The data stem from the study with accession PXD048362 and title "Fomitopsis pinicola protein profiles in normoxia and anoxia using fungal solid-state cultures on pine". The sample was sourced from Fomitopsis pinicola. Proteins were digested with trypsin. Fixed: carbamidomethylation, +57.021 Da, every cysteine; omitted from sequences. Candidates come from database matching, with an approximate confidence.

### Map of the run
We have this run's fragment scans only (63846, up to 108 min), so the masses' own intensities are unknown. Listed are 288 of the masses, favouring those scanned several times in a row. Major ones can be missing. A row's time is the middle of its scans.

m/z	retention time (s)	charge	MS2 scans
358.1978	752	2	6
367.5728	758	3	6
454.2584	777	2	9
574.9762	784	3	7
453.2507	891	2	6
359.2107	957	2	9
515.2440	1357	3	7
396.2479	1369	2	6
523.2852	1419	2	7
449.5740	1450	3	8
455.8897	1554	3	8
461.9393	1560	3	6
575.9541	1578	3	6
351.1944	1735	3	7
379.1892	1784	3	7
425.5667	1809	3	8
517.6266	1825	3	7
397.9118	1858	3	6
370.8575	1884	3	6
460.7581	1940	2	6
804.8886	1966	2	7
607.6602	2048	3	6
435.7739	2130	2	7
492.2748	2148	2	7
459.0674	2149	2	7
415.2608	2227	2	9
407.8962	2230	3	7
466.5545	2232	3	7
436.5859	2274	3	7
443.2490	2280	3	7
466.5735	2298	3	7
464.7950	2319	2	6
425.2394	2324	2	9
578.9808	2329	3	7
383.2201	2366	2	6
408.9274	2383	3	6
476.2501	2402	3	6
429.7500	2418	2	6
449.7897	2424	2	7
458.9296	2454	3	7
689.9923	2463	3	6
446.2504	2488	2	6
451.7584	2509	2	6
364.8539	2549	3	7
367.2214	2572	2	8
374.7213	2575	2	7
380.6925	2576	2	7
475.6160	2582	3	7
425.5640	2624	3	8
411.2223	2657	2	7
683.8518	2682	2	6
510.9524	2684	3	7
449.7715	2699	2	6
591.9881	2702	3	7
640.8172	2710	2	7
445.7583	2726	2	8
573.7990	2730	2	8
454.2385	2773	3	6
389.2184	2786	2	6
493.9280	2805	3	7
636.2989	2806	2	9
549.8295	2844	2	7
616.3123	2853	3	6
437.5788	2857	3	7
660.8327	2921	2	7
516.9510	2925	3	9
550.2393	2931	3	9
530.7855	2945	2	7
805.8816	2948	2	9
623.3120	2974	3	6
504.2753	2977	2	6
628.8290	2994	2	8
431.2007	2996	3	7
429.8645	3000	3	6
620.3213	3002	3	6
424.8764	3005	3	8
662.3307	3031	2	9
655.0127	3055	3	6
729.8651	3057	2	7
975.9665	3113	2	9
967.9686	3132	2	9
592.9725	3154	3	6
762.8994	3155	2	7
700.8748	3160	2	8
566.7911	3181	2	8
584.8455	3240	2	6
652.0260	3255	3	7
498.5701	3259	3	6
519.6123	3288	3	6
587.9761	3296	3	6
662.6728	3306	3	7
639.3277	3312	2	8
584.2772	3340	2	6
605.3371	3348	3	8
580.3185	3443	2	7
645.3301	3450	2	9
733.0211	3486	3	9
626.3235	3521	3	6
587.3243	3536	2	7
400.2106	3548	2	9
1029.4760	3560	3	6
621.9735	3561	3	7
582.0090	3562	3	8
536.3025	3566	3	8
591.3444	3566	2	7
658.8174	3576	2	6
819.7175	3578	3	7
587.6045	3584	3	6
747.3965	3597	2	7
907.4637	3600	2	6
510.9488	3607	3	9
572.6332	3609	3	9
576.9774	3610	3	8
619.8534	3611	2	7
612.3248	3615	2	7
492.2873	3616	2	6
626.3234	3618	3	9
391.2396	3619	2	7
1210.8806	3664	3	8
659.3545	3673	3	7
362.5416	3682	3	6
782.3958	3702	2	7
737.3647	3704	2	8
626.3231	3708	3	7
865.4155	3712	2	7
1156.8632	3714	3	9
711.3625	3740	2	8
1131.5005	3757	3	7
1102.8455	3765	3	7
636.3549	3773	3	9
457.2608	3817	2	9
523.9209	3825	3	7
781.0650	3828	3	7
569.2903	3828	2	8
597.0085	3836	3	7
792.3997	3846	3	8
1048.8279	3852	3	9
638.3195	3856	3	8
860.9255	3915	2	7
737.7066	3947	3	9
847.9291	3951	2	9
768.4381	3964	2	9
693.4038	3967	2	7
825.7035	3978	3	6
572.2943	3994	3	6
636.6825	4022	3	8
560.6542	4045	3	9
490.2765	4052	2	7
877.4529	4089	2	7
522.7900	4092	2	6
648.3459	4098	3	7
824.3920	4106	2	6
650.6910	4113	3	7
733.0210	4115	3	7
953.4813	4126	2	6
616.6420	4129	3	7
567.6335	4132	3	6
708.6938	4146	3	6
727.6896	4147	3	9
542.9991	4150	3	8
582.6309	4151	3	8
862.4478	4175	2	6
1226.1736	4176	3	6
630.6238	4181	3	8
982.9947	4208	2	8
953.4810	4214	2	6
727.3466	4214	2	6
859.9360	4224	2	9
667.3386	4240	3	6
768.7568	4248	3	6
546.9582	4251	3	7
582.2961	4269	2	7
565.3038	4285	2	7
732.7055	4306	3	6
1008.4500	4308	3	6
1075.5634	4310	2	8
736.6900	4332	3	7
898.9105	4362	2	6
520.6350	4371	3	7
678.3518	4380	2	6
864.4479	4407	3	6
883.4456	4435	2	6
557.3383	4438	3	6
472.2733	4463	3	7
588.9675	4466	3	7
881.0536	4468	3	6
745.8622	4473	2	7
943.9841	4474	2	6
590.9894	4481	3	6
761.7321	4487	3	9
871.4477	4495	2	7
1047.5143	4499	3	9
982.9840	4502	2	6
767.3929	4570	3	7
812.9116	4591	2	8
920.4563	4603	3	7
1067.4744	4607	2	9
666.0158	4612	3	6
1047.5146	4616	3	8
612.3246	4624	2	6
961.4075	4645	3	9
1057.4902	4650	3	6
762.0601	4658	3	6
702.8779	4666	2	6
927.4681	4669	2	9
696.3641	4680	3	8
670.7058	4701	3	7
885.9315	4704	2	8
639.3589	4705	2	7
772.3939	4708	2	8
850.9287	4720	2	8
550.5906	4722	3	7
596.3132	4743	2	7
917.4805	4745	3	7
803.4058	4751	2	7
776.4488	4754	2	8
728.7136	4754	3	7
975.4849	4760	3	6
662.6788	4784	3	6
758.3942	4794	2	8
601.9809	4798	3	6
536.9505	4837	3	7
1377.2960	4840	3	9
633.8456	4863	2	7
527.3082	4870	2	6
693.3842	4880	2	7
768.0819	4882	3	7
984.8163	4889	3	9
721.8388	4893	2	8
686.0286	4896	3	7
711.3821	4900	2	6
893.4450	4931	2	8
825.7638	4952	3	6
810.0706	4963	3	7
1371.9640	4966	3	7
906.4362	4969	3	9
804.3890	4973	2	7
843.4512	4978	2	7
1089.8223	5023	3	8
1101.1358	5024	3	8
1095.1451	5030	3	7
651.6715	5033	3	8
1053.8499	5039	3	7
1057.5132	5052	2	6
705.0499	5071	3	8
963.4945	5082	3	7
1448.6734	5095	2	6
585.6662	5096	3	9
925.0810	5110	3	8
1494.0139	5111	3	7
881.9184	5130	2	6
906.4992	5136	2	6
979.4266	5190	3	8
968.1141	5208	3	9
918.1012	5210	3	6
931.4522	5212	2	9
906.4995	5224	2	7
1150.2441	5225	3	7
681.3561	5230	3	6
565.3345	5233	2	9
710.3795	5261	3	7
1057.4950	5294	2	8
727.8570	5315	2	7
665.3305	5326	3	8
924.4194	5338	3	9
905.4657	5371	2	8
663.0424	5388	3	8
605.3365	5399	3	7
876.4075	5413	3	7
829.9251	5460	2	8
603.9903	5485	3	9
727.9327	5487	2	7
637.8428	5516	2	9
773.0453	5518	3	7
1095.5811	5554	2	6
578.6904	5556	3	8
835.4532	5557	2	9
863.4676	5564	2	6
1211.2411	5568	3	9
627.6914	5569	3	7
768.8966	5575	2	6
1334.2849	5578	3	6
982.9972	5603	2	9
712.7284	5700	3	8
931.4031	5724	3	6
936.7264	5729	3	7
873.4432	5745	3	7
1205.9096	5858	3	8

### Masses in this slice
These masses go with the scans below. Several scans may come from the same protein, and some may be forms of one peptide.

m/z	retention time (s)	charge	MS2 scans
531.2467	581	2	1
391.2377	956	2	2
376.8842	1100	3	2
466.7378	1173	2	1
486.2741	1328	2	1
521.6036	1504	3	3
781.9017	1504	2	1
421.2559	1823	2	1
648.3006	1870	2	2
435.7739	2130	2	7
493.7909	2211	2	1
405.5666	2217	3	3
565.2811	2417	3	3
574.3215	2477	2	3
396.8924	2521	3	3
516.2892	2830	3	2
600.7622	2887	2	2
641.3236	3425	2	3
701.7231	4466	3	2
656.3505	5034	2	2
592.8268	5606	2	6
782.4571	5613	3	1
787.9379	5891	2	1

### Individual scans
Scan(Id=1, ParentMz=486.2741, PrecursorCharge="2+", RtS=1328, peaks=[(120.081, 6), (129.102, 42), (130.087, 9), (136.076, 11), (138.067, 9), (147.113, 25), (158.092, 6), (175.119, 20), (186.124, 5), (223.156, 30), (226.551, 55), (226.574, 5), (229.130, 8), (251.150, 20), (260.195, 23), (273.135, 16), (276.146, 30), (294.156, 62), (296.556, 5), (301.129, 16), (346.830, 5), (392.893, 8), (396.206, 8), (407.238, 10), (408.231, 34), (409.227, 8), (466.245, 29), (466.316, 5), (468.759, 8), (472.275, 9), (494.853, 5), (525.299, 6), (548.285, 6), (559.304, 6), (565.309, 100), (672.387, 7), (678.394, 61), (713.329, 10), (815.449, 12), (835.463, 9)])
Call: GVHIVGYAR
Confidence in the match: 99%
From: Glucose-6-phosphate 1-dehydrogenase (FOMPIDRAFT_1025831, S8F9M8, Fomitopsis schrenkii)
Fragment assignments:
a2 129.102
imm. Y 136.076
y1-NH3 158.092
y1 175.119
internal HI-CO 223.156
y2-NH3 229.130
internal HI 251.150
b3-H2O 276.146
b3 294.156
b4 407.238
y7++ 408.231
y3 409.227
y4 466.245
y5-NH3 548.285
y5 565.309
y6 678.394
y7 815.449

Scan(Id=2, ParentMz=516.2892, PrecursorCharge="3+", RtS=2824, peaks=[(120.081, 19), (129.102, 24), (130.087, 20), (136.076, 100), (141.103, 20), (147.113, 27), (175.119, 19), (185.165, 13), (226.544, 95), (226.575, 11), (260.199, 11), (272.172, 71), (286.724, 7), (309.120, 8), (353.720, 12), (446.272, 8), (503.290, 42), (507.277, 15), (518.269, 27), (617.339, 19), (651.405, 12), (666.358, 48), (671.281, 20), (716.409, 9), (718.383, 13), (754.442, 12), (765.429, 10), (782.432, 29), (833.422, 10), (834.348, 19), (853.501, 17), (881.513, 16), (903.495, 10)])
Call: LNRPGLMVYGGTIR
Confidence in the match: 90%
From: dihydroxy-acid dehydratase (FOMPIDRAFT_1139423, S8EJI8, Fomitopsis schrenkii)
Fragment assignments:
imm. Y 136.076
y1 175.119
y4 446.272
y5 503.290
b6 651.405
y6 666.358
a7 754.442
y7 765.429
b7 782.432
b8 881.513
Further peaks fit a co-eluting peptide: HAEDAFYVVTNAGR/3 at m/z 517.25, with y5 518.269, y6 617.339, b6 671.281, y7 716.409, b7 834.348

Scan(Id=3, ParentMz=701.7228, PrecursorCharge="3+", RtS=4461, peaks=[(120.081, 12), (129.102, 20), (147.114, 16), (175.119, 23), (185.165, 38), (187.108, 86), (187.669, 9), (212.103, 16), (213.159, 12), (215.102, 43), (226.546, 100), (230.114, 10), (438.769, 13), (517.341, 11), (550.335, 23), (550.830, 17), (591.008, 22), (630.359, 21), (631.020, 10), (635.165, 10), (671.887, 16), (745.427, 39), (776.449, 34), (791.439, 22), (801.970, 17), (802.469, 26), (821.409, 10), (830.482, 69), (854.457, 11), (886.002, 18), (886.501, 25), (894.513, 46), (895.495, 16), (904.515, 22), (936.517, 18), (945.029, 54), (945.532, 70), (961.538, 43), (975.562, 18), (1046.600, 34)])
Call: DVTQGIFKDISRNELVIR
Confidence in the match: 90%
From: Glucose-6-phosphate 1-dehydrogenase (FOMPIDRAFT_1025831, S8F9M8, Fomitopsis schrenkii)
Fragment assignments:
imm. F 120.081
y1 175.119
internal LV-CO 185.165
a2 187.108
internal TQ-H2O 212.103
internal LV 213.159
b2 215.102
internal TQ 230.114
y9++ 550.335
y16+++ 630.359
y11++ 671.887
y12++ 745.427
y13++ 801.970
y13++ isotope 802.469
y14++ 830.482
y15-NH3++ 886.002
y15-NH3++ isotope 886.501
y15++ 894.513
y16-NH3++ 936.517
y16++ 945.029
y16++ isotope 945.532

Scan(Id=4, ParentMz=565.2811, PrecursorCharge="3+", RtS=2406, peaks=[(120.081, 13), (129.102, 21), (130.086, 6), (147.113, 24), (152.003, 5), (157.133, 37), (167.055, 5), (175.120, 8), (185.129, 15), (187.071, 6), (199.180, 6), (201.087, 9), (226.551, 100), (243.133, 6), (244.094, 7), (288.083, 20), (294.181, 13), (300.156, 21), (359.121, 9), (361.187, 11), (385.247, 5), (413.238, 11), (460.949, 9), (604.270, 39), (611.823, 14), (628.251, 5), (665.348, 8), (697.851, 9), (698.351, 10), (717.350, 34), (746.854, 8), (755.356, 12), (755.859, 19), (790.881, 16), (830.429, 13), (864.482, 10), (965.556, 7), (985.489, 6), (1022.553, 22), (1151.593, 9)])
Call: IADGDAEGTAKLEEFK
Confidence in the match: 99%
From: Glucose-6-phosphate 1-dehydrogenase (FOMPIDRAFT_1025831, S8F9M8, Fomitopsis schrenkii)
Fragment assignments:
imm. F 120.081
y1-H2O 129.102
y1-NH3 130.086
y1 147.113
a2 157.133
b2 185.129
internal ADG 244.094
internal DGD 288.083
y2 294.181
b3 300.156
internal ADGD 359.121
y11++ 611.823
y5 665.348
y13++ 697.851
y13++ isotope 698.351
y14++ 755.356
y14++ isotope 755.859
y15++ 790.881
y7 864.482
y9 1022.553
y10 1151.593

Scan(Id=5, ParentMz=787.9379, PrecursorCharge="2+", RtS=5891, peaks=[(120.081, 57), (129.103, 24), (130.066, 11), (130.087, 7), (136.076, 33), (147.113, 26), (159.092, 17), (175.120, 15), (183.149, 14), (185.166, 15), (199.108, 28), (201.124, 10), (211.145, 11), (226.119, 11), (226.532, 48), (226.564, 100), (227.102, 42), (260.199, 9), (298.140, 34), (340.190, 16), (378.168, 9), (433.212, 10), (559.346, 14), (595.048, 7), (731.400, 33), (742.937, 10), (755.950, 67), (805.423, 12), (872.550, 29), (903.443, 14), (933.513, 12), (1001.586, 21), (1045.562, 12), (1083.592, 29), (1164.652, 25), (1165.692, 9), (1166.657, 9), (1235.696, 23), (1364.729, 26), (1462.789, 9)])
Call: IPEAYESLILDALK
Confidence in the match: 99%
From: Glucose-6-phosphate 1-dehydrogenase (FOMPIDRAFT_1025831, S8F9M8, Fomitopsis schrenkii)
Fragment assignments:
y1-H2O 129.103
y1-NH3 130.087
imm. Y 136.076
y1 147.113
a2 183.149
b2 211.145
y2 260.199
internal PEA 298.140
b3 340.190
y5 559.346
y13++ 731.400
y8 872.550
b8 903.443
y9 1001.586
y10 1164.652
y11 1235.696
y12 1364.729

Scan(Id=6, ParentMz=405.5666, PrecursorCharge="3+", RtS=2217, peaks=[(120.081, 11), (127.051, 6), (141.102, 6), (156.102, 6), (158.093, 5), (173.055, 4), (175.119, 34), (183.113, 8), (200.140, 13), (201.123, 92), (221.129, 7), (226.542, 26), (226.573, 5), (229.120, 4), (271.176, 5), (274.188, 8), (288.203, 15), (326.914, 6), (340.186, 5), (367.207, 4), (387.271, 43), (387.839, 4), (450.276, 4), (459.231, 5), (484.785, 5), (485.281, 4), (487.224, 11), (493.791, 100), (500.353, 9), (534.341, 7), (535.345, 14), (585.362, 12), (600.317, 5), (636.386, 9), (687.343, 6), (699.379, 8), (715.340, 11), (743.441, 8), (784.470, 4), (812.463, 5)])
Call: DISRNELVIR
Confidence in the match: 99%
From: Glucose-6-phosphate 1-dehydrogenase (FOMPIDRAFT_1025831, S8F9M8, Fomitopsis schrenkii)
Fragment assignments:
y1-NH3 158.093
y1 175.119
a2 201.123
b2 229.120
y2-NH3 271.176
y2 288.203
y3 387.271
y7++ 450.276
y8-H2O++ 484.785
y8-NH3++ 485.281
internal SRNE 487.224
y8++ 493.791
y4 500.353
a6 687.343
b6 715.340
y6 743.441

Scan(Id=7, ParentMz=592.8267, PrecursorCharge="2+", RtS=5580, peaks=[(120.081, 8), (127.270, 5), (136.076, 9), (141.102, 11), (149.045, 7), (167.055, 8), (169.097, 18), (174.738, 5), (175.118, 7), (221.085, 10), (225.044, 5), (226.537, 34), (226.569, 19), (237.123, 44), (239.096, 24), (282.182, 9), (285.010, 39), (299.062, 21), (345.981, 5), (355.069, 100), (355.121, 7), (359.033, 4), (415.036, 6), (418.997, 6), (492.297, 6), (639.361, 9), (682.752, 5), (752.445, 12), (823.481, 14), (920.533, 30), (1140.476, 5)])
Call: TYPALFGLFR
Confidence in the match: 99%
From: Glucose-6-phosphate 1-dehydrogenase (FOMPIDRAFT_1025831, S8F9M8, Fomitopsis schrenkii)
Fragment assignments:
imm. F 120.081
imm. Y 136.076
y1 175.118
a2 237.123
internal PAL 282.182
y4 492.297
y5 639.361
y6 752.445
y7 823.481
y8 920.533

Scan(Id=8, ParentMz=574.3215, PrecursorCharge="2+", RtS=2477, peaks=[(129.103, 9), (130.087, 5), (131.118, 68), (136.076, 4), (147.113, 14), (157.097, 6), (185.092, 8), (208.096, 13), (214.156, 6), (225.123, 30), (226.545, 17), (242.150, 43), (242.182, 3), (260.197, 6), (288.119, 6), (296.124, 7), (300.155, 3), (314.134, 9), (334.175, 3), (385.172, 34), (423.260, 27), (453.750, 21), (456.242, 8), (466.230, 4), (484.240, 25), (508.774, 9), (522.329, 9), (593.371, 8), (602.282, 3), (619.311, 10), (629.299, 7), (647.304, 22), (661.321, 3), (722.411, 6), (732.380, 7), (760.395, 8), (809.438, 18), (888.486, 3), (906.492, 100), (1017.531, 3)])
Call: IQPSEAVYLK
Confidence in the match: 99%
From: Glucose-6-phosphate 1-dehydrogenase (FOMPIDRAFT_1025831, S8F9M8, Fomitopsis schrenkii)
Fragment assignments:
y1-H2O 129.103
y1-NH3 130.087
imm. Y 136.076
y1 147.113
internal PS-CO 157.097
internal PS 185.092
a2 214.156
b2-NH3 225.123
b2 242.150
y2 260.197
internal SEA 288.119
internal PSE-H2O 296.124
internal EAV 300.155
internal PSE 314.134
internal AVY 334.175
internal PSEA 385.172
y3 423.260
y8++ 453.750
internal PSEAV 484.240
y9-H2O++ 508.774
y4 522.329
y5 593.371
internal PSEAVY 647.304
y6 722.411
y7 809.438
y8-H2O 888.486
y8 906.492
y9-NH3 1017.531

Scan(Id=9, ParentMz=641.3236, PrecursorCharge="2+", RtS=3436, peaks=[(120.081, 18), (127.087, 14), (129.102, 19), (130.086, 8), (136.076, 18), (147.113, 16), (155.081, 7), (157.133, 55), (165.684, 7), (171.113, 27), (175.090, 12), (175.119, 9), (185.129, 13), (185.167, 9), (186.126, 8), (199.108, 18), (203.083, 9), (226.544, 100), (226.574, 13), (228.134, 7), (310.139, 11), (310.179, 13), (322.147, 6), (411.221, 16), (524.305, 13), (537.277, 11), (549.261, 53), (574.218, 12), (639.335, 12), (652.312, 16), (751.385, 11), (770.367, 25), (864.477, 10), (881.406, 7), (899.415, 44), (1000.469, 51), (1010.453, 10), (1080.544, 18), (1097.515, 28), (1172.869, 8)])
Call: AIPTEMDLTYK
Confidence in the match: 99%
From: Glucose-6-phosphate 1-dehydrogenase (FOMPIDRAFT_1025831, S8F9M8, Fomitopsis schrenkii)
Fragment assignments:
y1-H2O 129.102
y1-NH3 130.086
imm. Y 136.076
y1 147.113
a2 157.133
internal PT-CO 171.113
b2 185.129
internal PT 199.108
y2 310.179
y3 411.221
y4 524.305
y9++ 549.261
internal PTEMD 574.218
y5 639.335
y6 770.367
y7-H2O 881.406
y7 899.415
y8 1000.469
y9 1097.515

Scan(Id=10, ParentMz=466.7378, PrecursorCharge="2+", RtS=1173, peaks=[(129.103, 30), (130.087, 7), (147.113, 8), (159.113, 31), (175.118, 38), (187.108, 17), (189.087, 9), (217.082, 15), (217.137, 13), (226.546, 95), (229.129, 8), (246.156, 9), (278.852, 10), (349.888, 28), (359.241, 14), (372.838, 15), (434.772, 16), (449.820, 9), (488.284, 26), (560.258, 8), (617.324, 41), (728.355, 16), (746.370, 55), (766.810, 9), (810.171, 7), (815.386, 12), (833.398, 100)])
Call: VSEEELAR
Confidence in the match: 99%
From: dihydroxy-acid dehydratase (FOMPIDRAFT_1139423, S8EJI8, Fomitopsis schrenkii)
Fragment assignments:
a2 159.113
y1 175.118
b2 187.108
internal SE-CO 189.087
internal SE 217.082
y2-NH3 229.129
y2 246.156
y3 359.241
y4 488.284
y5 617.324
y6-H2O 728.355
y6 746.370
y7-H2O 815.386
y7 833.398

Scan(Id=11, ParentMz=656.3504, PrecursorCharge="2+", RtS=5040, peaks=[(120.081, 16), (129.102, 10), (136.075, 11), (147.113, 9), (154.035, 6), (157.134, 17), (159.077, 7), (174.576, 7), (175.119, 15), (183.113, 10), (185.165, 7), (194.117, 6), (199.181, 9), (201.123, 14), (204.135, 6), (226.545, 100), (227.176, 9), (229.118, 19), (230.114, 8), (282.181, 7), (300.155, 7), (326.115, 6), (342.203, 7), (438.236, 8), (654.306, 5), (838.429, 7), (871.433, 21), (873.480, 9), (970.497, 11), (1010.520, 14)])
Call: LDLVSAFQAYGK
Confidence in the match: 99%
From: dihydroxy-acid dehydratase (FOMPIDRAFT_1139423, S8EJI8, Fomitopsis schrenkii)
Fragment assignments:
imm. F 120.081
y1-H2O 129.102
imm. Y 136.075
y1 147.113
a2 201.123
y2 204.135
b2 229.118
b3 342.203
y4 438.236
y8 871.433
y9 970.497

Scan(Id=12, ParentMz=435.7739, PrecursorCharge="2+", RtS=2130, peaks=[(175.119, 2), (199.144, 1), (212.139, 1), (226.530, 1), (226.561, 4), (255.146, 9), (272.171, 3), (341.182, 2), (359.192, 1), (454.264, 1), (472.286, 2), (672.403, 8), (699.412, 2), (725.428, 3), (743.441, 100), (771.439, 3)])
Call: VVTPVVTR
Confidence in the match: 30%
From: Uncharacterized protein (DAEQUDRAFT_810829, A0A165QYK5, Daedalea quercina), if the peptide is right
Fragment assignments:
y1 175.119
b2 199.144
y6 672.403

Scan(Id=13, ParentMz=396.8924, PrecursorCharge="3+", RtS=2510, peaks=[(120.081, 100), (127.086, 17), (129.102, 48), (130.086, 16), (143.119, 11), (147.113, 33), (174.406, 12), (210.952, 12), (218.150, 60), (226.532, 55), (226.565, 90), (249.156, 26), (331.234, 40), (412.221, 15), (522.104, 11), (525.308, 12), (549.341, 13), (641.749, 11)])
Call: GPKELDAFIAK
Confidence in the match: 99%
From: Glucose-6-phosphate 1-dehydrogenase (FOMPIDRAFT_1025831, S8F9M8, Fomitopsis schrenkii)
Fragment assignments:
imm. F 120.081
a2 127.086
y1-H2O 129.102
y1-NH3 130.086
y1 147.113
y2 218.150
y3 331.234
b4 412.221
b5 525.308
y5 549.341

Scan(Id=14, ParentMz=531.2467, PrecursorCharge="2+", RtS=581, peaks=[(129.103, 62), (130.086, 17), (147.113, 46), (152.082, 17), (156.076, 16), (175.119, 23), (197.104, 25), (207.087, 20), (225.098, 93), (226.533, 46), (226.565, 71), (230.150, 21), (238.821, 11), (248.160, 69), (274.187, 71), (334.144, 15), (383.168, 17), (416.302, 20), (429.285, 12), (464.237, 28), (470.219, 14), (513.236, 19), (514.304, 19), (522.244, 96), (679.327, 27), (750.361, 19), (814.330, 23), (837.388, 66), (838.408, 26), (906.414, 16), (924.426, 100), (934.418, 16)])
Call: HSSASQSETK
Confidence in the match: 99%
From: NAD-binding protein (FOMPIDRAFT_129975, S8DQK9, Fomitopsis schrenkii)
Fragment assignments:
y1-H2O 129.103
y1-NH3 130.086
y1 147.113
a2 197.104
b2-H2O 207.087
b2 225.098
y2-H2O 230.150
y2 248.160
b7-H2O++ 334.144
b4 383.168
y4 464.237
p-H2O++ 522.244
y6 679.327
y7 750.361
b8 814.330
y8 837.388
y9-H2O 906.414
y9 924.426

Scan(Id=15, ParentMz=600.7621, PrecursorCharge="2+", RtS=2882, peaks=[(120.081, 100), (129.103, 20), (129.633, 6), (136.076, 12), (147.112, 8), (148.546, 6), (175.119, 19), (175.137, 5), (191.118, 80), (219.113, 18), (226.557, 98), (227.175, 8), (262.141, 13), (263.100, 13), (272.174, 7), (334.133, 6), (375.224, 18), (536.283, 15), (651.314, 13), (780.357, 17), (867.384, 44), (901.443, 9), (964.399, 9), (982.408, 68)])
Call: AFDSEDDFVR
Confidence in the match: 99%
From: dihydroxy-acid dehydratase (FOMPIDRAFT_1139423, S8EJI8, Fomitopsis schrenkii)
Fragment assignments:
imm. F 120.081
y1 175.119
a2 191.118
b2 219.113
internal FD 263.100
y4 536.283
y5 651.314
y6 780.357
y7 867.384
y8-H2O 964.399
y8 982.408

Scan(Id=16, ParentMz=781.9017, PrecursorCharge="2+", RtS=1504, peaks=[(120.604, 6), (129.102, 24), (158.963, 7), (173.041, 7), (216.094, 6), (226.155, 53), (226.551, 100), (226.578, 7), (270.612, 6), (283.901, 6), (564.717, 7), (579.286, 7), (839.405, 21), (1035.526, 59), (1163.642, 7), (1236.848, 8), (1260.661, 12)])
Call: SGASPKPVPYPYGSR
Confidence in the match: 90%
From: Glucose-6-phosphate 1-dehydrogenase (FOMPIDRAFT_1025831, S8F9M8, Fomitopsis schrenkii)
Fragment assignments:
b3 216.094
y5 579.286
y7 839.405
y9 1035.526
y10 1163.642
y11 1260.661

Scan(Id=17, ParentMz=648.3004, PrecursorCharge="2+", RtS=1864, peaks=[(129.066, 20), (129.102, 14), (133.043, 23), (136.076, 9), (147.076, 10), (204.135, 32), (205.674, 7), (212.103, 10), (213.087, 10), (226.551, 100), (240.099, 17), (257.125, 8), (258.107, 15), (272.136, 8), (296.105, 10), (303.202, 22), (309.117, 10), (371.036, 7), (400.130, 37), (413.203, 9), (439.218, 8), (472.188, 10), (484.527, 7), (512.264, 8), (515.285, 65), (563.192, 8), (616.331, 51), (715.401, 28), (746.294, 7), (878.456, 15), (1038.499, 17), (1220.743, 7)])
Call: EQCYVTPDVGK
Confidence in the match: 99%
From: Glucose-6-phosphate 1-dehydrogenase (FOMPIDRAFT_1025831, S8F9M8, Fomitopsis schrenkii)
Fragment assignments:
y1-H2O 129.102
imm. C(cam) 133.043
imm. Y 136.076
y2 204.135
internal PD 213.087
b2-H2O 240.099
b2 258.107
y3 303.202
b3-H2O 400.130
internal VTPD 413.203
y5 515.285
b4-H2O 563.192
y6 616.331
y7 715.401
y8 878.456
y9 1038.499

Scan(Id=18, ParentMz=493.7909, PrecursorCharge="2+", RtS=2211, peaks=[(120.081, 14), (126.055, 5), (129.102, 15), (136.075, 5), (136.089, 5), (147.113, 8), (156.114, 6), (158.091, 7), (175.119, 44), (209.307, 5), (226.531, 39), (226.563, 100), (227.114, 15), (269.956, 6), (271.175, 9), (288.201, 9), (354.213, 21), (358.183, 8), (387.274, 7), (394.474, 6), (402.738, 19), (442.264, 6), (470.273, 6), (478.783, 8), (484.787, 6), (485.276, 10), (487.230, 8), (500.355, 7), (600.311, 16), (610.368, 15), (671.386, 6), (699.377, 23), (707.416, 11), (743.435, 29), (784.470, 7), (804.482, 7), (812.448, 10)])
Relative to scan 6, the neutral mass is about 228.11 Da lighter. Shared peaks include that scan's y1, y2, y3, y4 and y6. Shifted by that mass: scan 6's b6 to 487.230 (b4 here).
Call: SRNELVIR
Confidence in the match: 99%
From: Glucose-6-phosphate 1-dehydrogenase (FOMPIDRAFT_1025831, S8F9M8, Fomitopsis schrenkii)
Fragment assignments:
y1-NH3 158.091
y1 175.119
b2-NH3 227.114
y2-NH3 271.175
y2 288.201
b3 358.183
y3 387.274
p-H2O++ 484.787
p-NH3++ 485.276
b4 487.230
y4 500.355
b5 600.311
a6 671.386
b6 699.377
y6 743.435
a7 784.470
b7 812.448

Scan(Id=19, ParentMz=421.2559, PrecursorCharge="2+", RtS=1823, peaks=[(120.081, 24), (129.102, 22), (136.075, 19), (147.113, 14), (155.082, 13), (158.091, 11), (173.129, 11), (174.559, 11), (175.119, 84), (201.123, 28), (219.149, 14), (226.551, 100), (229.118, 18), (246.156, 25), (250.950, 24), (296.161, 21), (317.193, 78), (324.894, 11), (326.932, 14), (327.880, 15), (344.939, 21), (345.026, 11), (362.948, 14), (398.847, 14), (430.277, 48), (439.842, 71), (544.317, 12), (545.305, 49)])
Call: unknown

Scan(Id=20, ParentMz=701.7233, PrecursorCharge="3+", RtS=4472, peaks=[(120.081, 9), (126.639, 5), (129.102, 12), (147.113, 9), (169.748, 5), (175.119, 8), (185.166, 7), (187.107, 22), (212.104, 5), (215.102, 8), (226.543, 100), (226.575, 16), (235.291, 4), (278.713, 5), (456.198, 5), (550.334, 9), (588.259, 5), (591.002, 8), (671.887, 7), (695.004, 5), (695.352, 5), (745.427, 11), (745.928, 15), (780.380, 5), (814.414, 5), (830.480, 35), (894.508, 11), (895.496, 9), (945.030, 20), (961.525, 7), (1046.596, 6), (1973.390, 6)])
The same precursor as scan 3 and at about the same time. Shared peaks include scan 3's b2, y1, y9++, y11++, y12++, y14++, y15++ and y16++.
Call: DVTQGIFKDISRNELVIR
Confidence in the match: 90%
From: Glucose-6-phosphate 1-dehydrogenase (FOMPIDRAFT_1025831, S8F9M8, Fomitopsis schrenkii)
Fragment assignments:
imm. F 120.081
y1 175.119
a2 187.107
b2 215.102
y9++ 550.334
y11++ 671.887
y12++ 745.427
y12++ isotope 745.928
y14++ 830.480
y15++ 894.508
y16++ 945.030

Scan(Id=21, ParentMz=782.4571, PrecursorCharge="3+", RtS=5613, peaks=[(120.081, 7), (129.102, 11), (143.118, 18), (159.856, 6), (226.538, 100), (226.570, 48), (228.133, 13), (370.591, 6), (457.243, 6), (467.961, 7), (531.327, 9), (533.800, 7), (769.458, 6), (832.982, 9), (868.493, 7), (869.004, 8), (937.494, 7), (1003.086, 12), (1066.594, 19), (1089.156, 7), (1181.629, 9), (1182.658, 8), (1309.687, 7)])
Call: GIGLGLVAELLKDPTTHVLATAR
Confidence in the match: 90%
From: NAD-binding protein (FOMPIDRAFT_129975, S8DQK9, Fomitopsis schrenkii)
Fragment assignments:
a2 143.118
b3 228.133
y5 531.327
y10++ 533.800
y15++ 832.982
y8 868.493
y19++ 1003.086
y10 1066.594
y11 1181.629

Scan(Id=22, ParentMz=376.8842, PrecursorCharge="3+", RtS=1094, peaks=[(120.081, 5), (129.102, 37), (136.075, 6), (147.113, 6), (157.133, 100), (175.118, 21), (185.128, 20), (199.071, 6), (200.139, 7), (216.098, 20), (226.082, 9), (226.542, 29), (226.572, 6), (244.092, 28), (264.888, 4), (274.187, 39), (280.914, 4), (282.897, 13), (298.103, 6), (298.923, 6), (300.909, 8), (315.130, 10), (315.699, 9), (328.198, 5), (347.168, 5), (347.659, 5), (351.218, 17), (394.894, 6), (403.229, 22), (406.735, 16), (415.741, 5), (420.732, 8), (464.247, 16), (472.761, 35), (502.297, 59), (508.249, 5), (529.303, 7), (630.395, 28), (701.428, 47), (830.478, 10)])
Call: ALNEAKVEVR
Confidence in the match: 99%
From: Glucose-6-phosphate 1-dehydrogenase (FOMPIDRAFT_1025831, S8F9M8, Fomitopsis schrenkii)
Fragment assignments:
a2 157.133
y1 175.118
b2 185.128
internal AK 200.139
internal NE-CO 216.098
internal NE-H2O 226.082
internal NE 244.092
y2 274.187
internal NEA 315.130
y5++ 315.699
y6++ 351.218
y3 403.229
y7-H2O++ 406.735
y7++ 415.741
y8-NH3++ 464.247
y8++ 472.761
y4 502.297
y9++ 529.303
y5 630.395
y6 701.428
y7 830.478

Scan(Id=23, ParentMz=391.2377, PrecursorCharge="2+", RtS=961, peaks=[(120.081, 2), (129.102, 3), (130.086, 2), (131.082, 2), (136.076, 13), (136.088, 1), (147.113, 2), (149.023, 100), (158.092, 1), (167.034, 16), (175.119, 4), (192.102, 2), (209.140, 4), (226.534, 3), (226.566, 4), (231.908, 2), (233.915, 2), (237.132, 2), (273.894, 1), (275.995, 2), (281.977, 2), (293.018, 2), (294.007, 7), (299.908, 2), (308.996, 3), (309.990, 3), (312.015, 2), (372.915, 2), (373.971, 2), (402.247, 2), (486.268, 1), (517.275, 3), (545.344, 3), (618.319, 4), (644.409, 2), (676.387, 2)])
Call: HVLLSGR
Confidence in the match: 90%
From: Glycylpeptide N-tetradecanoyltransferase (FOMPIDRAFT_1032890, S8F0T4, Fomitopsis schrenkii)
Fragment assignments:
y1-NH3 158.092
y1 175.119
a2 209.140
b2 237.132
y5 545.344
y6 644.409

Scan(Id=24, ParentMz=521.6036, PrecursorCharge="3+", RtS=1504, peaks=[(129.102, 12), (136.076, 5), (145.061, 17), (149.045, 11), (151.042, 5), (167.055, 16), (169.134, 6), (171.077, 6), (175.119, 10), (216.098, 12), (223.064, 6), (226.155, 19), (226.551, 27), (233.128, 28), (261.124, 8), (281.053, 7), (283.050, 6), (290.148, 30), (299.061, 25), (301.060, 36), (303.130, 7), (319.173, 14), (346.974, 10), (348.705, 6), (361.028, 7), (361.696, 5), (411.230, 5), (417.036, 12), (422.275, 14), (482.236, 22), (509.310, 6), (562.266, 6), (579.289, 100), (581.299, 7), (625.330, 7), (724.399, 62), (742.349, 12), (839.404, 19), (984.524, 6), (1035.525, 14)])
Same neutral mass as scan 16, in a different charge state and at about the same time. Recurring here: that scan's b3, y5, y7 and y9.
Call: SGASPKPVPYPYGSR
Confidence in the match: 99%
From: Glucose-6-phosphate 1-dehydrogenase (FOMPIDRAFT_1025831, S8F9M8, Fomitopsis schrenkii)
Fragment assignments:
imm. Y 136.076
b2 145.061
y1 175.119
b3 216.098
internal PK 226.155
internal PY-CO 233.128
internal PY 261.124
y5++ 290.148
b4 303.130
y3 319.173
b9++ 411.230
internal PKPV 422.275
y4 482.236
y5-NH3 562.266
y5 579.289
b7 625.330
b8 724.399
y6 742.349
y7 839.404
b10 984.524
y9 1035.525

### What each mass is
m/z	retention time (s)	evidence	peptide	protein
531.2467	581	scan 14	HSSASQSETK	NAD-binding protein (S8DQK9)
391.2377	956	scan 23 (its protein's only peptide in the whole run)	HVLLSGR	Glycylpeptide N-tetradecanoyltransferase (S8F0T4) (rests on one peptide)
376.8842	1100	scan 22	ALNEAKVEVR	Glucose-6-phosphate 1-dehydrogenase (S8F9M8)
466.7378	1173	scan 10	VSEEELAR	dihydroxy-acid dehydratase (S8EJI8)
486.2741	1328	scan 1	GVHIVGYAR	Glucose-6-phosphate 1-dehydrogenase (S8F9M8)
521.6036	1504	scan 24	SGASPKPVPYPYGSR	Glucose-6-phosphate 1-dehydrogenase (S8F9M8)
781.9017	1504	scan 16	SGASPKPVPYPYGSR	Glucose-6-phosphate 1-dehydrogenase (S8F9M8)
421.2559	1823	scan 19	unassigned	-
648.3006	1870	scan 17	EQCYVTPDVGK	Glucose-6-phosphate 1-dehydrogenase (S8F9M8)
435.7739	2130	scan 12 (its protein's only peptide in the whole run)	VVTPVVTR (only a guess)	Uncharacterized protein (A0A165QYK5), if the peptide is right (rests on one peptide)
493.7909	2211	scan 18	SRNELVIR	Glucose-6-phosphate 1-dehydrogenase (S8F9M8)
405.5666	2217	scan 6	DISRNELVIR	Glucose-6-phosphate 1-dehydrogenase (S8F9M8)
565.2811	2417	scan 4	IADGDAEGTAKLEEFK	Glucose-6-phosphate 1-dehydrogenase (S8F9M8)
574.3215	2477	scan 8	IQPSEAVYLK	Glucose-6-phosphate 1-dehydrogenase (S8F9M8)
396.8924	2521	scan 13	GPKELDAFIAK	Glucose-6-phosphate 1-dehydrogenase (S8F9M8)
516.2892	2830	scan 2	LNRPGLMVYGGTIR	dihydroxy-acid dehydratase (S8EJI8)
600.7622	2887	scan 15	AFDSEDDFVR	dihydroxy-acid dehydratase (S8EJI8)
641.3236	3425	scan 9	AIPTEMDLTYK	Glucose-6-phosphate 1-dehydrogenase (S8F9M8)
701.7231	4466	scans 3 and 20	DVTQGIFKDISRNELVIR	Glucose-6-phosphate 1-dehydrogenase (S8F9M8)
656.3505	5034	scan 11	LDLVSAFQAYGK	dihydroxy-acid dehydratase (S8EJI8)
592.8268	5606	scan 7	TYPALFGLFR	Glucose-6-phosphate 1-dehydrogenase (S8F9M8)
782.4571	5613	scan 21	GIGLGLVAELLKDPTTHVLATAR	NAD-binding protein (S8DQK9)
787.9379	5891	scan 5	IPEAYESLILDALK	Glucose-6-phosphate 1-dehydrogenase (S8F9M8)

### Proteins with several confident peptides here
- Scans 1, 3, 4, 5, 6, 7, 8, 9, 13, 16, 17, 18, 20, 22 and 24: 13 peptides of Glucose-6-phosphate 1-dehydrogenase (FOMPIDRAFT_1025831, S8F9M8, Fomitopsis schrenkii). These scans cover residues 28-37, 44-52, 70-85, 142-152, 344-353, 358-385, 397-407, 415-428 and 458-483 of its 503 residues.
- Scans 2, 10, 11 and 15: 4 peptides of dihydroxy-acid dehydratase (FOMPIDRAFT_1139423, S8EJI8, Fomitopsis schrenkii). These scans cover residues 137-150, 160-171, 418-427 and 526-533 of its 568 residues.
- Scans 14 and 21: 2 peptides of NAD-binding protein (FOMPIDRAFT_129975, S8DQK9, Fomitopsis schrenkii). These scans cover residues 12-34 and 137-146 of its 259 residues.